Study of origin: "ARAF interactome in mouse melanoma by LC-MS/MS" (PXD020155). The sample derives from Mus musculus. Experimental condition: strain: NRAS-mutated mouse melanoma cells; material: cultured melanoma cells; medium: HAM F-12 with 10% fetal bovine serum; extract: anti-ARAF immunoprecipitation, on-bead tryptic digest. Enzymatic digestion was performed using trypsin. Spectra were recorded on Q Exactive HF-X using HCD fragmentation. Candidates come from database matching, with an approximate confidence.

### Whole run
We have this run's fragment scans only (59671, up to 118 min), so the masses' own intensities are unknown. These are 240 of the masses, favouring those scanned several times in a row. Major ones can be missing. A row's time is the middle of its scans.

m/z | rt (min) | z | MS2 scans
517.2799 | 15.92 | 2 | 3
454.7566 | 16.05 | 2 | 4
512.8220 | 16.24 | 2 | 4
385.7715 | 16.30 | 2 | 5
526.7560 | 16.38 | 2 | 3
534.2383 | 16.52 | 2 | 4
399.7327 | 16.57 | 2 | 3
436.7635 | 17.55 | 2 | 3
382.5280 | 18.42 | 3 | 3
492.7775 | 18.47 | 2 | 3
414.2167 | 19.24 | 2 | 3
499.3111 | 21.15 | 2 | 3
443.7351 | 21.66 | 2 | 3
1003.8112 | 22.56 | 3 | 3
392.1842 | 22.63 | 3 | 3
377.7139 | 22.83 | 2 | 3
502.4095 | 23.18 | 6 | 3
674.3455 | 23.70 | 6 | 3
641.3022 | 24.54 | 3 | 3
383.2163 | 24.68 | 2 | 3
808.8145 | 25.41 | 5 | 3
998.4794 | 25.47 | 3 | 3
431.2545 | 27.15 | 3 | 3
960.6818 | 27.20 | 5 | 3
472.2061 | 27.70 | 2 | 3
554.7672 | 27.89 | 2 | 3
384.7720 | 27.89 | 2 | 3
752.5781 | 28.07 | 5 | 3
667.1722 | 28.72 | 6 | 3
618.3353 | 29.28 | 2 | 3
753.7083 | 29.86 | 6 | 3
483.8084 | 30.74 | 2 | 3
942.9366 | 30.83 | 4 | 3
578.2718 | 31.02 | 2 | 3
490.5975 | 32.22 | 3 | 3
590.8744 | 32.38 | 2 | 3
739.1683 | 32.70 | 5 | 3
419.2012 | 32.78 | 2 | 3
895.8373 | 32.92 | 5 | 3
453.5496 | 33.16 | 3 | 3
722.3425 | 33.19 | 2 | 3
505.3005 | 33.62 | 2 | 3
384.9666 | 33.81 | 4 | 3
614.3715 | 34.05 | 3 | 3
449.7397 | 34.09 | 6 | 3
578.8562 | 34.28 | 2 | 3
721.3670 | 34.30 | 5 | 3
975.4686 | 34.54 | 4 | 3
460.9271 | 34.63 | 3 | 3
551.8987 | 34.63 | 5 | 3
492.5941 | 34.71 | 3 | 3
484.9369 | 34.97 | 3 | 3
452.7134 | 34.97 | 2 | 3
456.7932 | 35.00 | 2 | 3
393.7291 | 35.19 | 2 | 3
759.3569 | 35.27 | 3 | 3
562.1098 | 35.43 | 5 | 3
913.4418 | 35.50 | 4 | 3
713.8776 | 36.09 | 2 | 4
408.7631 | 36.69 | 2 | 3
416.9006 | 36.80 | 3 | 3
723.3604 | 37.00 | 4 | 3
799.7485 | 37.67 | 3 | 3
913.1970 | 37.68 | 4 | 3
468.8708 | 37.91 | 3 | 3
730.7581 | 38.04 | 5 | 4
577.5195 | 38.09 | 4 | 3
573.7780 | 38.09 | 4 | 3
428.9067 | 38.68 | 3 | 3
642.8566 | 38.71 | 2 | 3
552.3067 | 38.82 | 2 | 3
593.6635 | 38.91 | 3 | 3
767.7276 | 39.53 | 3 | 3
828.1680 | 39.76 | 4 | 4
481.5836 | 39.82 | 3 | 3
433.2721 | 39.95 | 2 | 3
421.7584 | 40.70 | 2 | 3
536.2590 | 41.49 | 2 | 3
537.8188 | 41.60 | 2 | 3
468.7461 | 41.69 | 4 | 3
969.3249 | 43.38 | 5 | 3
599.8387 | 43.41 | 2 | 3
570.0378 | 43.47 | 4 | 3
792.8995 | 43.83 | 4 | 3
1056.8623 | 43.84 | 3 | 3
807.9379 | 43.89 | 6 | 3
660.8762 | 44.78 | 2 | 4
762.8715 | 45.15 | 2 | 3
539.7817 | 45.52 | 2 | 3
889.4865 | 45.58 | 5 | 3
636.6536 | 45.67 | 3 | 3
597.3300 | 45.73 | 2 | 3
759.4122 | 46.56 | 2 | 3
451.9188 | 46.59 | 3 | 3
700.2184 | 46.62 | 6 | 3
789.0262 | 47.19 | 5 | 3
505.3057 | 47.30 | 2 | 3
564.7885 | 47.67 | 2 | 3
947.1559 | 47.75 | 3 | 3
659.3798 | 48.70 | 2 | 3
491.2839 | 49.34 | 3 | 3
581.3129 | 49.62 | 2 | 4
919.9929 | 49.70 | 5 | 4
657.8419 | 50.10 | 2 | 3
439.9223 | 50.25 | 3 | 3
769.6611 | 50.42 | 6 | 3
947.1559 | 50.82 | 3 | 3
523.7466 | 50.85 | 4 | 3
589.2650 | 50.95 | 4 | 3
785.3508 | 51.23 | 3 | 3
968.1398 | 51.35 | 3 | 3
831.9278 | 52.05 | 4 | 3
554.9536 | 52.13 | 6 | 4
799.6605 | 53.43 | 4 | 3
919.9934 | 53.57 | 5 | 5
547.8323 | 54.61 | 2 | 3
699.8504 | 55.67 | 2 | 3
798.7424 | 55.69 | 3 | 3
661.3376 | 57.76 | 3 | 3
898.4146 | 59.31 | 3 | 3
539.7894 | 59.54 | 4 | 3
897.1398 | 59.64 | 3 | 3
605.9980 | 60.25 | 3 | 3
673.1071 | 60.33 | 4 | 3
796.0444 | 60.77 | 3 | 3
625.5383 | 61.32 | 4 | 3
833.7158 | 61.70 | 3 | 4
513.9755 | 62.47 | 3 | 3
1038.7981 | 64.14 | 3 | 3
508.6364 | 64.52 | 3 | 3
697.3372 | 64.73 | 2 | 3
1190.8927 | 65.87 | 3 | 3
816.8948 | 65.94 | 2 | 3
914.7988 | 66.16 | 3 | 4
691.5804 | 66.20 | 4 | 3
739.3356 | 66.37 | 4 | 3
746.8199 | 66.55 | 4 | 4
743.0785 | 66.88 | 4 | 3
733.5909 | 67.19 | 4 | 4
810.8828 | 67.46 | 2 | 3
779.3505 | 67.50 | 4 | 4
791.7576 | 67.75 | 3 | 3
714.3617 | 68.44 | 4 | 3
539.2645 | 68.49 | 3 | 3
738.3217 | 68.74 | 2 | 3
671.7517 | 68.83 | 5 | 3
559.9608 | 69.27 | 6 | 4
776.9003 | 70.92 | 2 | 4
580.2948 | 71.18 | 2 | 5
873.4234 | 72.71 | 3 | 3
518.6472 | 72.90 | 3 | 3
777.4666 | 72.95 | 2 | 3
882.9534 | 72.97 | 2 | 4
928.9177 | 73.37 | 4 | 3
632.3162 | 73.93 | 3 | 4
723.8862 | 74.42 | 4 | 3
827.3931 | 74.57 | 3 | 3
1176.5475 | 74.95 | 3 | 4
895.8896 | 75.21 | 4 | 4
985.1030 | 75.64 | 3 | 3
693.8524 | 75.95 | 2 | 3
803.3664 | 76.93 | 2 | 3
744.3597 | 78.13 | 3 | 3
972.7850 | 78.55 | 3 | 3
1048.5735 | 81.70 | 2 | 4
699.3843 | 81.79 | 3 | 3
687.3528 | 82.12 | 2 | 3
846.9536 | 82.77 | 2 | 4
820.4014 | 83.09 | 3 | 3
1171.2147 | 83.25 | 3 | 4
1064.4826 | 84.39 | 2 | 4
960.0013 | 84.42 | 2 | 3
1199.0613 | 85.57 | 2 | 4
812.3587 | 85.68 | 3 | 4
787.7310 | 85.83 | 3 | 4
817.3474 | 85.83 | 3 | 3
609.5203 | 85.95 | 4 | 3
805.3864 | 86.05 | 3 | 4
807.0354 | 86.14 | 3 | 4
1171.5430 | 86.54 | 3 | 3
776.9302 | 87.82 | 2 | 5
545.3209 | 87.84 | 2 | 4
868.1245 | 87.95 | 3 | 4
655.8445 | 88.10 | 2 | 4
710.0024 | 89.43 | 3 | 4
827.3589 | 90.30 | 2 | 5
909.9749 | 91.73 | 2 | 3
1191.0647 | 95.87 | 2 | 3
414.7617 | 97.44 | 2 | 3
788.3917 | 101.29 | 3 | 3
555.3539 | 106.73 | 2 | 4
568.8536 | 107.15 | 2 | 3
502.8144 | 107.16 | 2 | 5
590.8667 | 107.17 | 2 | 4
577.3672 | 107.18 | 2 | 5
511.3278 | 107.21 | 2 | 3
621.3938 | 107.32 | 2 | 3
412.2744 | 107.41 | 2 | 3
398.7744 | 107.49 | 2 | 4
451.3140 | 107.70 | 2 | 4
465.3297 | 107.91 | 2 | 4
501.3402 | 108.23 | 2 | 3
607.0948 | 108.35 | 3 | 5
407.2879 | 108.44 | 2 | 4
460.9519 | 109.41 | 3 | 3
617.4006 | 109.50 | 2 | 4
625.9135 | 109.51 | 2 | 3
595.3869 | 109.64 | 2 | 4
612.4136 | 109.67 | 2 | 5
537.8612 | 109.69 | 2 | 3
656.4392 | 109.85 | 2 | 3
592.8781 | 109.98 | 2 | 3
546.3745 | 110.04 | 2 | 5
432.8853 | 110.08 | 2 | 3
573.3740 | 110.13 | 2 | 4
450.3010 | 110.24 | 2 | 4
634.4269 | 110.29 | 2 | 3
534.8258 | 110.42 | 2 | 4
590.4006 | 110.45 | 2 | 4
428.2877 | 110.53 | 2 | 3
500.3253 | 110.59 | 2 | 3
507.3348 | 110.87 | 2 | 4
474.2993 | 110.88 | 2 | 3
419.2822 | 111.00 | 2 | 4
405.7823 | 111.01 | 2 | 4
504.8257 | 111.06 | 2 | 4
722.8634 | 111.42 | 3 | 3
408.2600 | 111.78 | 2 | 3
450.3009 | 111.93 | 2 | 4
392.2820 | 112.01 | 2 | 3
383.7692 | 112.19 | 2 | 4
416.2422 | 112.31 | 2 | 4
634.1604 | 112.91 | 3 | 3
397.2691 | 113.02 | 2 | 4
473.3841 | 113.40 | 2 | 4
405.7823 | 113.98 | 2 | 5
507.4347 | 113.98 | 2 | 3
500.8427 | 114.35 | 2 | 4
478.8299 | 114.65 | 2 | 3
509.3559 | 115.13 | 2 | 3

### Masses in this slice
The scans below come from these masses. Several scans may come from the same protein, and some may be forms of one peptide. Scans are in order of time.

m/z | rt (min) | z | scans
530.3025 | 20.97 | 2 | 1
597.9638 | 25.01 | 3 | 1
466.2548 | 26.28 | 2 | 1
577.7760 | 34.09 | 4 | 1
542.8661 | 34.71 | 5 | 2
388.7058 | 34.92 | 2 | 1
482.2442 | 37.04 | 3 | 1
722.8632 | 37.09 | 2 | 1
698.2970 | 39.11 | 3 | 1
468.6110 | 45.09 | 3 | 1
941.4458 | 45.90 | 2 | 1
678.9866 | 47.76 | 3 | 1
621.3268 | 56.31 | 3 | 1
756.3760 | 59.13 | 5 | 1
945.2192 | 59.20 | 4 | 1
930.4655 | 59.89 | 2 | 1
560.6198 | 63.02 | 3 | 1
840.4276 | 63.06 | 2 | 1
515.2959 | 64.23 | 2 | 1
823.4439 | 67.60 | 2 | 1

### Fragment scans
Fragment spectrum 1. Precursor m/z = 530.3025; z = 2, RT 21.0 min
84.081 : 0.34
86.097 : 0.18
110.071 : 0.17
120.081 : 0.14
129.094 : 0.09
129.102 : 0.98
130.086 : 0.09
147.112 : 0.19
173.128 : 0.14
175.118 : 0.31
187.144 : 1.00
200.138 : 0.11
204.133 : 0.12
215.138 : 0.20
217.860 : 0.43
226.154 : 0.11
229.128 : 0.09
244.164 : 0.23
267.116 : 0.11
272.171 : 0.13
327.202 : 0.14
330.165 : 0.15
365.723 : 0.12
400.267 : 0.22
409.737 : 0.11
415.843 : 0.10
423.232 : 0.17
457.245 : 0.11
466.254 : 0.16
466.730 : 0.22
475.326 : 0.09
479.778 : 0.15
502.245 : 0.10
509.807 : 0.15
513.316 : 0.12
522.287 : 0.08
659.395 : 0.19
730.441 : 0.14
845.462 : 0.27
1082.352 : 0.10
Proposed peptides:
1. TLDAKMPRK - 98%
Assignments:
imm(K-NH3): 84.08
imm(L/I): 86.10
y1-H2O+: 129.10
y1-NH3+: 130.09
y1+: 147.11
a2+: 187.14
b2+: 215.14
b3+: 330.17
y6++: 365.72
y3+: 400.27
y7++: 423.23
b8++: 457.25
y8++: 479.78
y5+: 659.40
y6+: 730.44
y7+: 845.46

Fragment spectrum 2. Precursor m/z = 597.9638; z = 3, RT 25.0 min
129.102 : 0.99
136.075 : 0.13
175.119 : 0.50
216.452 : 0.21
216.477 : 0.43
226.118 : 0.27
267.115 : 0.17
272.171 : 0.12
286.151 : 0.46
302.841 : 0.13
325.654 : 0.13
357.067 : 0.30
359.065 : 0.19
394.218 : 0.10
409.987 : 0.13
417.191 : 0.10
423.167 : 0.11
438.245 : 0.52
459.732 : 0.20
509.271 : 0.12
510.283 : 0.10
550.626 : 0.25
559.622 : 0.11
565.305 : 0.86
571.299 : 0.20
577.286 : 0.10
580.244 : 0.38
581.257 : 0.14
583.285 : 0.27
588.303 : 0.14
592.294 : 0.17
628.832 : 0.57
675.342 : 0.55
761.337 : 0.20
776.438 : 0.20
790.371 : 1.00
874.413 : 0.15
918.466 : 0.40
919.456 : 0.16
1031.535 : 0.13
Proposed peptides:
1. TPRT[+79.9663]PQLKDSSQTPR - 65%
2. T[+79.9663]PRTPQLKDSSQTPR - 30%
The site of the modification is ambiguous.
Assignments (first sequence):
y1+: 175.12
int(PQ): 226.12
y2+: 272.17
y5-NH3++: 286.15
b4-H3PO4+: 438.25
y8++: 459.73
b9-H3PO4++: 510.28
p-H3PO4+++: 565.31
y10-H2O++: 571.30
y5+: 588.30
p-NH3+++: 592.29
y11++: 628.83
y6+: 675.34
b6+: 761.34
b7-H3PO4+: 776.44
y7+: 790.37
b7+: 874.41
y8+: 918.47
y9+: 1031.54

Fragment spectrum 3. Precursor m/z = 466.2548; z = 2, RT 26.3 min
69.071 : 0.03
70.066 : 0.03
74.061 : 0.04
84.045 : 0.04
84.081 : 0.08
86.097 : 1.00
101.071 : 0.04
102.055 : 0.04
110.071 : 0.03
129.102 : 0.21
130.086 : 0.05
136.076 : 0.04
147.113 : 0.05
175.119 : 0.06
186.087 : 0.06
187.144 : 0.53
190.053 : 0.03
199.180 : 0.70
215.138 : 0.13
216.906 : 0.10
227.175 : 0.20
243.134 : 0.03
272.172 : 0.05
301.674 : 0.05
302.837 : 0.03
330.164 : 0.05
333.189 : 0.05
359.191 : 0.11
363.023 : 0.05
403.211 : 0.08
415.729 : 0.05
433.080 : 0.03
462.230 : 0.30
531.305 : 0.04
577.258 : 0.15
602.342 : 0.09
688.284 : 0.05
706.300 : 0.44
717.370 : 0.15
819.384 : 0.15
Against scan 1, the neutral mass is about 128.10 Da lighter. Shared peaks include scan 1's b2+ and b3+. Shifted by that mass, divided by the ion's charge: scan 1's y3+ to 272.17 (y2+ here), y5+ to 531.31 (y4+ here), y6+ to 602.34 (y5+ here), y6++ to 301.67 (y5++ here), y7+ to 717.37 (y6+ here).
Proposed peptides:
1. TLDAKMPR - 99%
Assignments:
imm(P): 70.07
a1+: 74.06
imm(K-NH3): 84.08
imm(L/I): 86.10
y1+: 175.12
a2+: 187.14
b2+: 215.14
y2+: 272.17
y5++: 301.67
b3+: 330.16
y6++: 359.19
y3+: 403.21
y7++: 415.73
y4+: 531.31
y5+: 602.34
y6+: 717.37

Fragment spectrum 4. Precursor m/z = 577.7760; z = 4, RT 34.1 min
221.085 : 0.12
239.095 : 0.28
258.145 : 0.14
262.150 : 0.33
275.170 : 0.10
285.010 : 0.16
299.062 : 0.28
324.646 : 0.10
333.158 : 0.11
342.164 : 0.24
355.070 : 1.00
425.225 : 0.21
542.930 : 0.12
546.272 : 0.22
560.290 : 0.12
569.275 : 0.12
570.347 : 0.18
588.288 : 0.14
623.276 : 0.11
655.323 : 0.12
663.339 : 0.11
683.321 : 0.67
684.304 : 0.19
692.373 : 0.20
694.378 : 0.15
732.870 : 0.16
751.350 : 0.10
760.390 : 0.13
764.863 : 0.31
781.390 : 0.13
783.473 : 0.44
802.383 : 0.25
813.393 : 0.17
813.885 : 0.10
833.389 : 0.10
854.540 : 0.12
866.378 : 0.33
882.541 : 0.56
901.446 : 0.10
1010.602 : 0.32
Proposed peptides:
1. TRHSSNPPLESHVGWVM[+15.9949]DSR - 90%
Assignments:
y2+: 262.15
b6-H2O++: 333.16
b6++: 342.16
b10++: 560.29
b5+: 569.28
y5+: 623.28
a6+: 655.32
b6+: 683.32
y13++: 764.86
y14-CH4SO++: 781.39
y7-CH4SO+: 802.38
y14++: 813.39
y7+: 866.38
y8-CH4SO+: 901.45

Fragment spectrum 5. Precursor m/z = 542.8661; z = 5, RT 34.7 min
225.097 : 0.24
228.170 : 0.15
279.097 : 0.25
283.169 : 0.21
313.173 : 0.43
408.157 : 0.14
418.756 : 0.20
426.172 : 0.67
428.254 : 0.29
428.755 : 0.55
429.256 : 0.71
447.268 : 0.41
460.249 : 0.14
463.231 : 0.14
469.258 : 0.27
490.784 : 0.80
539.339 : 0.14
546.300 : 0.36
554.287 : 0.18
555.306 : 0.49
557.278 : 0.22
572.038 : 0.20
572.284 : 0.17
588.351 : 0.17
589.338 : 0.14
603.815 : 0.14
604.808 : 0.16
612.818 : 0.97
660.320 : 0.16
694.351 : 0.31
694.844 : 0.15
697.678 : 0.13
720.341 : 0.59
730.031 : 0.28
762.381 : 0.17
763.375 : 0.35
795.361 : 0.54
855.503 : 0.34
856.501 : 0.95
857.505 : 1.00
Proposed peptides:
1. HSSNPPLESHVGWVMDSREHRPR - 90%
Assignments:
b2+: 225.10
y4++: 283.17
y7+++: 313.17
b4-H2O+: 408.16
b4+: 426.17
y7-H2O++: 460.25
y7++: 469.26
y17+++: 697.68
y18+++: 730.03
y19+++: 762.38
y12++: 763.38

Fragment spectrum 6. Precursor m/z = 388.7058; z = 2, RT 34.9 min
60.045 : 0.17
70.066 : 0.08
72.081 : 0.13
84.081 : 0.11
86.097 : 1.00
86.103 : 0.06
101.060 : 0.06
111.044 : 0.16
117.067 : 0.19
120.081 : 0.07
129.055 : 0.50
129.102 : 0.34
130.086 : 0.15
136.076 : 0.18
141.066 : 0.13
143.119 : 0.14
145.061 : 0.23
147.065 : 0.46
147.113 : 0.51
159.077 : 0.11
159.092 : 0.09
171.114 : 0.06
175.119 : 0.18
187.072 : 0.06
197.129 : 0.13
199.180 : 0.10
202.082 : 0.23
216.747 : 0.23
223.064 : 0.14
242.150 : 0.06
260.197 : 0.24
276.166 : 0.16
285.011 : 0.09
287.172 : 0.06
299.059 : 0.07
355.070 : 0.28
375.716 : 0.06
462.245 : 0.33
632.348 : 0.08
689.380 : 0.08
Proposed peptides:
1. SGGLWTR - 99%
Assignments:
a1+: 60.05
imm(L/I): 86.10
a2+: 117.07
b2+: 145.06
imm(W): 159.09
y1+: 175.12
b3+: 202.08
y2+: 276.17
y3+: 462.25
y5+: 632.35

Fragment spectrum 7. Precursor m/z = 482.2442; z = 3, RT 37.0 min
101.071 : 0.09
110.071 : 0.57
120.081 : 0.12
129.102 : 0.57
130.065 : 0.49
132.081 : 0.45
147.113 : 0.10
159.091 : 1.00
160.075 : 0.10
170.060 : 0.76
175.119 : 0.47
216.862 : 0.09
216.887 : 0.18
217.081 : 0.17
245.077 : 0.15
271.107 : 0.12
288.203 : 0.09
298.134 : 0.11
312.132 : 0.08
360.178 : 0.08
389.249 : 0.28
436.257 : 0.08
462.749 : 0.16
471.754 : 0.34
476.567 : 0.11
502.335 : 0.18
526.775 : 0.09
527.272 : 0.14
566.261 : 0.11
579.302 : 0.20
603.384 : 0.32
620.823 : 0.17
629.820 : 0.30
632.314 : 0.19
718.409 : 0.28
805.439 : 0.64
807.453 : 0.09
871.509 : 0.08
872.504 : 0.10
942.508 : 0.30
Proposed peptides:
1. WTSQHSDTLTLR - 99%
Assignments:
imm(Q): 101.07
imm(H): 110.07
imm(W): 159.09
y1+: 175.12
int(DT): 217.08
y2+: 288.20
b5-NH3++: 312.13
y3+: 389.25
y8-H2O++: 462.75
y8++: 471.75
p-NH3+++: 476.57
y4+: 502.34
y9-H2O++: 526.78
y9-NH3++: 527.27
y10++: 579.30
y5+: 603.38
y11-H2O++: 620.82
y11++: 629.82
y6+: 718.41
y7+: 805.44
y8+: 942.51

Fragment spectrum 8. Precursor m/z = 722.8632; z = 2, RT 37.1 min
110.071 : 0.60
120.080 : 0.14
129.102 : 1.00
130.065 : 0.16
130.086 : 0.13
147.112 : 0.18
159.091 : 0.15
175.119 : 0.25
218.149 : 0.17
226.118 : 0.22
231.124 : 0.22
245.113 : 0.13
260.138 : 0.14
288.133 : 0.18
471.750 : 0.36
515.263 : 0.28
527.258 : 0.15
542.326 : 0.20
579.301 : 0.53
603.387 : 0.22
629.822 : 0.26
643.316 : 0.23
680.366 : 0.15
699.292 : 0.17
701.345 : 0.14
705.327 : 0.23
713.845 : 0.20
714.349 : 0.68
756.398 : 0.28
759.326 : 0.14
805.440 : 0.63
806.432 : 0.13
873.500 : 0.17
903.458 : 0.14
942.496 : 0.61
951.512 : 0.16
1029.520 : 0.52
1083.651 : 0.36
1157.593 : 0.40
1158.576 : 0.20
The same neutral mass as scan 7, in a different charge state and at about the same time. Shared peaks include scan 7's y1+, y5+, y7+, y8+, y8++, y10++ and y11++.
Proposed peptides:
1. WTSQHSDTLTLR - 99%
Assignments:
imm(H): 110.07
imm(W): 159.09
y1+: 175.12
a2+: 260.14
b2+: 288.13
y8++: 471.75
y10++: 579.30
y5+: 603.39
y11++: 629.82
p-H2O++: 713.85
p-NH3++: 714.35
y7+: 805.44
y8+: 942.50
y10+: 1157.59

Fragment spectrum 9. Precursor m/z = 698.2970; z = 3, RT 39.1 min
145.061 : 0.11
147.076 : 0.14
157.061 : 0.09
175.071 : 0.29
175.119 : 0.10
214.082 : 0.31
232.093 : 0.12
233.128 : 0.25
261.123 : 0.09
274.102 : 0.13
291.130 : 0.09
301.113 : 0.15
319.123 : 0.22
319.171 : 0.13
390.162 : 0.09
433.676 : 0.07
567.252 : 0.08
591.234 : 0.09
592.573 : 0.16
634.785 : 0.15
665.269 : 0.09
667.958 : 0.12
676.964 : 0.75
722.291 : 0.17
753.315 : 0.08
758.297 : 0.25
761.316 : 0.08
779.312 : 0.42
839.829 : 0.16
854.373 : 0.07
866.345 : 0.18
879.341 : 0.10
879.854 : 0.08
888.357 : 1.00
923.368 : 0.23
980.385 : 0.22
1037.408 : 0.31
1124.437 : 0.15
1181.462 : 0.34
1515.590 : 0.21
Proposed peptides:
1. M[+15.9949]RSDGFDEESQRDYWR - 60%
Assignments:
y1+: 175.12
y9++: 634.79
p-CH4SO+++: 676.96
b7-CH4SO+: 761.32

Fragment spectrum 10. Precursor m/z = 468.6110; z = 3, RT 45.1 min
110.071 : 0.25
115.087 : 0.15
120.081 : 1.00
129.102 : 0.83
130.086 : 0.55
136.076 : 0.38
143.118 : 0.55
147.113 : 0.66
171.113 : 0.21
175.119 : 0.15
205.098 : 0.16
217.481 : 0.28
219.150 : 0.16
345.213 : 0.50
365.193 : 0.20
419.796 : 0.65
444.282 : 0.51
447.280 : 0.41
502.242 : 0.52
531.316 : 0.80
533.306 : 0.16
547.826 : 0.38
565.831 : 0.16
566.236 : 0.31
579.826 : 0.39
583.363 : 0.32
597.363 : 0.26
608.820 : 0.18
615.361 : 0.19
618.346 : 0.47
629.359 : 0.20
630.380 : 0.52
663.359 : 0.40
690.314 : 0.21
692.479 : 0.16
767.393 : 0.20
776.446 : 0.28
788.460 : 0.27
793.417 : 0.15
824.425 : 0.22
Proposed peptides:
1. FM[+15.9949]RDPIRILVK - 90%
Assignments:
imm(F): 120.08
y1-H2O+: 129.10
y1-NH3+: 130.09
y1+: 147.11
y7++: 419.80
p-CH4SO+++: 447.28
b4-CH4SO+: 502.24
b4+: 566.24
b9++: 579.83
b10++: 629.36
int(PIRILV): 692.48
Likely also present: FGISSVPTK, 2+, precursor 468.26. Ions: b2+ 205.10, y3+ 345.21, y4+ 444.28, y5+ 531.32, y6+ 618.35

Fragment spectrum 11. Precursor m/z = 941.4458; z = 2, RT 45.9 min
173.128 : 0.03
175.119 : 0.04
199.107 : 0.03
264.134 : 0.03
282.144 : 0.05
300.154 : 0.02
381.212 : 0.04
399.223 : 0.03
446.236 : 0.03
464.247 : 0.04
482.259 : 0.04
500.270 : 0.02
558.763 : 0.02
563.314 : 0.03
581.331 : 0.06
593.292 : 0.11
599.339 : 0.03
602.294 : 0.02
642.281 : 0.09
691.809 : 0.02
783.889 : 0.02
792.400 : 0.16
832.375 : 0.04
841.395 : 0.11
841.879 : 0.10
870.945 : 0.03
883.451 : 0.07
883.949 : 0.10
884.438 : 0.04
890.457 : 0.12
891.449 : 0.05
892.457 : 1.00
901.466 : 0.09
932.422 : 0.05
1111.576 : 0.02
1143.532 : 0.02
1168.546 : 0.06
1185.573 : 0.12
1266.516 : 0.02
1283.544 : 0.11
Proposed peptides:
1. SLPTTVPES[+79.9663]PNYRNAR - 85%
Assignments:
a2+: 173.13
y1+: 175.12
int(PT): 199.11
int(PTT-H2O): 282.14
int(PTT): 300.15
b4-H2O+: 381.21
b4+: 399.22
b5-H2O+: 482.26
b5+: 500.27
b6-H2O+: 581.33
y10-H3PO4++: 593.29
b6+: 599.34
y10++: 642.28
y11++: 691.81
y14-H3PO4++: 792.40
y14-H2O++: 832.38
y14++: 841.40
y7+: 890.46
p-H3PO4++: 892.46
y10-H3PO4+: 1185.57
y10-NH3+: 1266.52
y10+: 1283.54

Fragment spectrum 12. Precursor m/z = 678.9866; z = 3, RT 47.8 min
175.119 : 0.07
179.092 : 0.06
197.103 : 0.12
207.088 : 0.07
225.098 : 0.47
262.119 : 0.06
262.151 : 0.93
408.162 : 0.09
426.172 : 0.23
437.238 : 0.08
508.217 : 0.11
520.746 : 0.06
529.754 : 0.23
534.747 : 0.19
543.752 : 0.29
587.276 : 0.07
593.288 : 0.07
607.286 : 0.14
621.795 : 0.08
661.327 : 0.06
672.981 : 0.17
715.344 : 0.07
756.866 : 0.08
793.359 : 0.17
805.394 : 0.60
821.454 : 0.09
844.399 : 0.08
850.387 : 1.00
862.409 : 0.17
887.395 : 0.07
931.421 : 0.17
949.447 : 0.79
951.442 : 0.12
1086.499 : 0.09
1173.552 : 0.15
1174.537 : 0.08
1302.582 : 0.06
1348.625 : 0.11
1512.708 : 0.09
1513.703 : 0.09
Proposed peptides:
1. HSSNPPLESHVGWVMDSR - 99%
Assignments:
y1+: 175.12
a2+: 197.10
b2-H2O+: 207.09
b2+: 225.10
b5++: 262.12
y2+: 262.15
b4-H2O+: 408.16
b4+: 426.17
int(PPLE): 437.24
y4+: 508.22
b10-H2O++: 534.75
b10++: 543.75
y10++: 587.28
b11++: 593.29
y5+: 607.29
b12++: 621.80
int(PPLESH): 661.33
p-H2O+++: 672.98
b7-H2O+: 715.34
y13++: 756.87
y6+: 793.36
y14++: 805.39
b8-H2O+: 844.40
y7+: 850.39
b8+: 862.41
b16++: 887.40
b9-H2O+: 931.42
b9+: 949.45
b10+: 1086.50
y10+: 1173.55
y11+: 1302.58
y13+: 1512.71
y13+ isotope: 1513.70

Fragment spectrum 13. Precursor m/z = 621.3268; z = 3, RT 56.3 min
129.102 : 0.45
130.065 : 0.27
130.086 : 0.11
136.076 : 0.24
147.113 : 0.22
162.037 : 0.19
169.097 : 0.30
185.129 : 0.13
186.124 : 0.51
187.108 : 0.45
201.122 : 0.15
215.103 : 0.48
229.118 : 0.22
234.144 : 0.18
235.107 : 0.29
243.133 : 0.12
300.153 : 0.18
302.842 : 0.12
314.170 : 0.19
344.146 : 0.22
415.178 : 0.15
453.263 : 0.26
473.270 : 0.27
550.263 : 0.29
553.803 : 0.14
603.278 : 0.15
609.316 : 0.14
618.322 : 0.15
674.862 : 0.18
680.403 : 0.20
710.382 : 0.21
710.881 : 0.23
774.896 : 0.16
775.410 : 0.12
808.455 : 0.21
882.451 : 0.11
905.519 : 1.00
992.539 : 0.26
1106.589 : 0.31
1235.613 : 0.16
Proposed peptides:
1. VDVEALENSPGATYIRK - 99%
Assignments:
y1-H2O+: 129.10
y1-NH3+: 130.09
imm(Y): 136.08
y1+: 147.11
int(AL): 185.13
a2+: 187.11
int(VE-CO): 201.12
b2+: 215.10
int(VE): 229.12
int(LE): 243.13
int(VEA): 300.15
b3+: 314.17
int(DVE): 344.15
int(DVEA): 415.18
y8++: 453.26
y10++: 553.80
b6-H2O+: 609.32
y11++: 618.32
y12++: 674.86
y5+: 680.40
y13++: 710.38
y13++ isotope: 710.88
y14++: 774.90
y7+: 808.46
y8+: 905.52
y9+: 992.54
y10+: 1106.59

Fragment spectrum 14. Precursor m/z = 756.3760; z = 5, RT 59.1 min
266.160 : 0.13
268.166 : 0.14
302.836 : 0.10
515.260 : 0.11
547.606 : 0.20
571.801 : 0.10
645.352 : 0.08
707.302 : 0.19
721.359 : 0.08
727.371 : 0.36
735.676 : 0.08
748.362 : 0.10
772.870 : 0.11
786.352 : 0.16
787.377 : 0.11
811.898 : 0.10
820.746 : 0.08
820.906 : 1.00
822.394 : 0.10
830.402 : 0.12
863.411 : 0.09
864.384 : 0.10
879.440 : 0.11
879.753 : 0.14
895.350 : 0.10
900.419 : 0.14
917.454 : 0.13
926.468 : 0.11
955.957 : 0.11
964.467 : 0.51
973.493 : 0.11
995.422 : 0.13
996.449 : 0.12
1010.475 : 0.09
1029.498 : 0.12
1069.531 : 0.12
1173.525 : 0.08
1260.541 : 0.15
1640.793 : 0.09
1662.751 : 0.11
Proposed peptides:
1. KHPFYTSPALFMANHGQPIPGLISYSHHATGSADK - 90%
Assignments:
b2+: 266.16
int(IPG): 268.17
b9++: 515.26
y16+++: 547.61
b10++: 571.80
y16-H2O++: 811.90
y16++: 820.91
y24+++: 830.40
b15-NH3++: 863.41
y25+++: 879.44
y18-NH3++: 917.45
b17-NH3++: 955.96
b17++: 964.47
y10+: 1010.48
b9+: 1029.50
b19++: 1069.53
y11+: 1173.53
y12+: 1260.54
y16+: 1640.79

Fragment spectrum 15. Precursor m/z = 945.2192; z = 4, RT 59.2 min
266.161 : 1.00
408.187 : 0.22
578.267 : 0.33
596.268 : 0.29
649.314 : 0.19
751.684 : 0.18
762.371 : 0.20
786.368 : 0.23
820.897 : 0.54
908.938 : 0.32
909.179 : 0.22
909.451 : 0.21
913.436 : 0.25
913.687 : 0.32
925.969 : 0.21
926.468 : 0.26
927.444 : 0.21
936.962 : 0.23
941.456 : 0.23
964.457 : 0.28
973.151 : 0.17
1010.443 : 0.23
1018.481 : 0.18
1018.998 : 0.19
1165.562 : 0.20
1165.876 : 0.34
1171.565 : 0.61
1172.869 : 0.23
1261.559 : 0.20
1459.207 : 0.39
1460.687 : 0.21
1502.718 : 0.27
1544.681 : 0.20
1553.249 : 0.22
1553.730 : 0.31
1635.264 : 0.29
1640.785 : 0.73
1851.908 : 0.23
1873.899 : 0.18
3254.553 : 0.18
Same neutral mass as scan 14, in a different charge state and at about the same time. Recurring here: scan 14's b2+, b17++, y16+ and y16++.
Proposed peptides:
1. KHPFYTSPALFMANHGQPIPGLISYSHHATGSADK - 90%
Assignments:
b2+: 266.16
int(PFY): 408.19
y6+: 578.27
int(PFYTS): 596.27
y7+: 649.31
y8+: 786.37
y16++: 820.90
y18++: 925.97
y18++ isotope: 926.47
b8-NH3+: 941.46
b17++: 964.46
y28+++: 973.15
y10+: 1010.44
y33+++: 1171.57
y28++: 1459.21
y29++: 1502.72
y30++: 1553.25
y16+: 1640.79

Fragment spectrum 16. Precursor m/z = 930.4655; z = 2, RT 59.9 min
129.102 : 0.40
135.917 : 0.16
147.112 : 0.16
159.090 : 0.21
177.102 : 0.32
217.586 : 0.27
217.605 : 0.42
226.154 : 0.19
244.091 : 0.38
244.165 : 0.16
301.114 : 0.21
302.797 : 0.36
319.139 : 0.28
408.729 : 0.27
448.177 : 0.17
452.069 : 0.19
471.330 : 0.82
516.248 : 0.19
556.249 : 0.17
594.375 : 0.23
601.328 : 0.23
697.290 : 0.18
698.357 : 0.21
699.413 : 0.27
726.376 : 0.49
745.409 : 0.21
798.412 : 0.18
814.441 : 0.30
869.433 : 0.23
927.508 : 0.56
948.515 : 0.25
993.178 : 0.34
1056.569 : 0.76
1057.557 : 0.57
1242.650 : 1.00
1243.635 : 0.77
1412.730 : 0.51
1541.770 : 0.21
Proposed peptides:
1. GFNEGLWEIDNNPKVK - 99%
Assignments:
y1-H2O+: 129.10
y1+: 147.11
imm(W): 159.09
a2+: 177.10
int(PK): 226.15
int(NE): 244.09
int(NEG): 301.11
b3+: 319.14
b4+: 448.18
y4+: 471.33
y12-NH3++: 698.36
y6+: 699.41
y7+: 814.44
y8+: 927.51
y9+: 1056.57
y10+: 1242.65
y12+: 1412.73
y13+: 1541.77

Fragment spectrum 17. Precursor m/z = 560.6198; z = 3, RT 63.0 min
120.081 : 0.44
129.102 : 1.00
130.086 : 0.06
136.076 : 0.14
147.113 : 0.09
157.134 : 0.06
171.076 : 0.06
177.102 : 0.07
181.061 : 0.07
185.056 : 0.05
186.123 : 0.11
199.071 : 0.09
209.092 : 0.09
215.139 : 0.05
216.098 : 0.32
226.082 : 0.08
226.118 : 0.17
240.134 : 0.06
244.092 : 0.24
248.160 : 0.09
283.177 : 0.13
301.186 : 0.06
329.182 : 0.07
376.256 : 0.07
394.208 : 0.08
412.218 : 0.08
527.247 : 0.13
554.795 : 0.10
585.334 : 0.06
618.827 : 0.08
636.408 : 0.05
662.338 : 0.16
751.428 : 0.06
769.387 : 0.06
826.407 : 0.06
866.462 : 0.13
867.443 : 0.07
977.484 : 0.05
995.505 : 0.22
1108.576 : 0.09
Proposed peptides:
1. NEISGALEDDFLKTK - 99%
Assignments:
imm(F): 120.08
y1-H2O+: 129.10
y1-NH3+: 130.09
y1+: 147.11
a2+: 216.10
b2-H2O+: 226.08
b2+: 244.09
y2+: 248.16
a3+: 329.18
y3+: 376.26
y9++: 554.80
y11++: 618.83
y5+: 636.41
y12++: 662.34
y6+: 751.43
y7+: 866.46
y8-H2O+: 977.48
y8+: 995.51
y9+: 1108.58

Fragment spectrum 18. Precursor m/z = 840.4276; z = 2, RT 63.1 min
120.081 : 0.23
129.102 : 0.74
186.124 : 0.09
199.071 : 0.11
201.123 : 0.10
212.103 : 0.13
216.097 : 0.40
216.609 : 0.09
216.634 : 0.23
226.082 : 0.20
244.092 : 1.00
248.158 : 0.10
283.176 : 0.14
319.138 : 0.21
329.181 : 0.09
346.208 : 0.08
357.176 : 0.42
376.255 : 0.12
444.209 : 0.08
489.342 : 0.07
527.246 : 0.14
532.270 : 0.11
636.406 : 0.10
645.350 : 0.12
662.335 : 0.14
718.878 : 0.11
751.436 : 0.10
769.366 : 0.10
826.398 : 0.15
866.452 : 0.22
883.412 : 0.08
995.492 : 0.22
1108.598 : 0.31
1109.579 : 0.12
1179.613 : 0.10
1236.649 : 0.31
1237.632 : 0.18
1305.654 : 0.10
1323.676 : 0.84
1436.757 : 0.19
Same neutral mass as scan 17, in a different charge state and at about the same time. Recurring here: that scan's y2+, y3+, y5+, y6+, y7+, y8+, y9+ and y12++.
Proposed peptides:
1. NEISGALEDDFLKTK - 99%
Assignments:
imm(F): 120.08
y1-H2O+: 129.10
int(IS): 201.12
a2+: 216.10
b2-H2O+: 226.08
b2+: 244.09
y2+: 248.16
a3+: 329.18
b3+: 357.18
y3+: 376.26
b4+: 444.21
y4+: 489.34
y5+: 636.41
y12++: 662.34
y13++: 718.88
y6+: 751.44
y7+: 866.45
y8+: 995.49
y9+: 1108.60
y10+: 1179.61
y11+: 1236.65
y12-H2O+: 1305.65
y12+: 1323.68
y13+: 1436.76

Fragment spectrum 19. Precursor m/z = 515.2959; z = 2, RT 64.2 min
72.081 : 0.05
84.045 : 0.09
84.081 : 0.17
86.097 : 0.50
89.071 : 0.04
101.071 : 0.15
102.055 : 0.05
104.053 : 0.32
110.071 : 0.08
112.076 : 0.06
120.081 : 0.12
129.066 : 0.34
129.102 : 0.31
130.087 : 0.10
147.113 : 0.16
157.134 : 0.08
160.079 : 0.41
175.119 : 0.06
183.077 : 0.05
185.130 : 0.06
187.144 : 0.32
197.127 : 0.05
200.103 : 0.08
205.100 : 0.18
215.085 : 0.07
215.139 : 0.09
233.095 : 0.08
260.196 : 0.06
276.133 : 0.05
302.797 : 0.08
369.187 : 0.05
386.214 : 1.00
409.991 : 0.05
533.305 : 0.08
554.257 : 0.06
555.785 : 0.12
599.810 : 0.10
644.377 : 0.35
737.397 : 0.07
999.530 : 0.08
Proposed peptides: not identified

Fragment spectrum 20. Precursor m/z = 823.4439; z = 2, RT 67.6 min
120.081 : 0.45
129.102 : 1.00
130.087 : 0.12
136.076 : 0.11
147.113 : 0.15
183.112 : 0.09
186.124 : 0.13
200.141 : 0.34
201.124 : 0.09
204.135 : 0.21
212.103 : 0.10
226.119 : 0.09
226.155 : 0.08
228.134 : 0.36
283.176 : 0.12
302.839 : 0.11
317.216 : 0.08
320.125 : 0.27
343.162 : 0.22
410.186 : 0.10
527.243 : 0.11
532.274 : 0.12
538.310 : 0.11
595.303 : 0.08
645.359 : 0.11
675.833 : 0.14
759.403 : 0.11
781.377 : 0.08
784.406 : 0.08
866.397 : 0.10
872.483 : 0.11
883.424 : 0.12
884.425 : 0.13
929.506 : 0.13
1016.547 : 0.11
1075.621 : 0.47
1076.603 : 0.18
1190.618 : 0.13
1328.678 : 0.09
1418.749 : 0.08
Proposed peptides:
1. NLDIDPKLQEYLGK - 90%
Assignments:
y1-H2O+: 129.10
y1-NH3+: 130.09
imm(Y): 136.08
y1+: 147.11
y2-H2O+: 186.12
a2+: 200.14
y2+: 204.14
b2+: 228.13
y3+: 317.22
b3+: 343.16
y9++: 538.31
int(PKLQEY): 759.40
y9+: 1075.62
y12+: 1418.75

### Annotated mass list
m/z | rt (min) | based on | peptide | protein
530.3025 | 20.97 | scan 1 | TLDAKMPRK | Larp1
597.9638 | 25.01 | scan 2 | TPRT[+79.9663]PQLKDSSQTPR (site uncertain) | Larp1
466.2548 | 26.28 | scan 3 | TLDAKMPR | Larp1
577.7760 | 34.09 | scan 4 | TRHSSNPPLESHVGWVM[+15.9949]DSR | Larp1
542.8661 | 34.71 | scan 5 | HSSNPPLESHVGWVMDSREHRPR | Larp1
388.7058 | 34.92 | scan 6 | SGGLWTR | Ncbp3
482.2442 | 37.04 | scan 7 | WTSQHSDTLTLR | Larp1
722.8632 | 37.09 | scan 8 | WTSQHSDTLTLR | Larp1
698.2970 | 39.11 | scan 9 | M[+15.9949]RSDGFDEESQRDYWR (uncertain) | Nkapd1, if the peptide is right
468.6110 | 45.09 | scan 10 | FM[+15.9949]RDPIRILVK | Eif4a1 (or a close relative)
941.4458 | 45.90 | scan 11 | SLPTTVPES[+79.9663]PNYRNAR | Larp1
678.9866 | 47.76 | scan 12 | HSSNPPLESHVGWVMDSR | Larp1
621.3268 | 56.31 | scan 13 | VDVEALENSPGATYIRK | Srp72
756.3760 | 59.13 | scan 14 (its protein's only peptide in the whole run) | KHPFYTSPALFMANHGQPIPGLISYSHHATGSADK | Gphn (rests on one peptide)
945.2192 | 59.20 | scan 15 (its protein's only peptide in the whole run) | KHPFYTSPALFMANHGQPIPGLISYSHHATGSADK | Gphn (rests on one peptide)
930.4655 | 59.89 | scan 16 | GFNEGLWEIDNNPKVK | Psip1
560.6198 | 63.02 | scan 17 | NEISGALEDDFLKTK | Nkapd1
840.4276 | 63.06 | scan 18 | NEISGALEDDFLKTK | Nkapd1
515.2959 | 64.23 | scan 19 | unlabelled | -
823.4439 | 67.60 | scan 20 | NLDIDPKLQEYLGK | Larp1

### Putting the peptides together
- Scans 1, 2, 3, 4, 5, 7, 8, 11, 12 and 20: 9 peptides of La-related protein 1 (Larp1, Q6ZQ58). These scans cover residues 743-758, 762-776, 786-794, 797-821, 981-994 and 1060-1071 of its 1072 residues.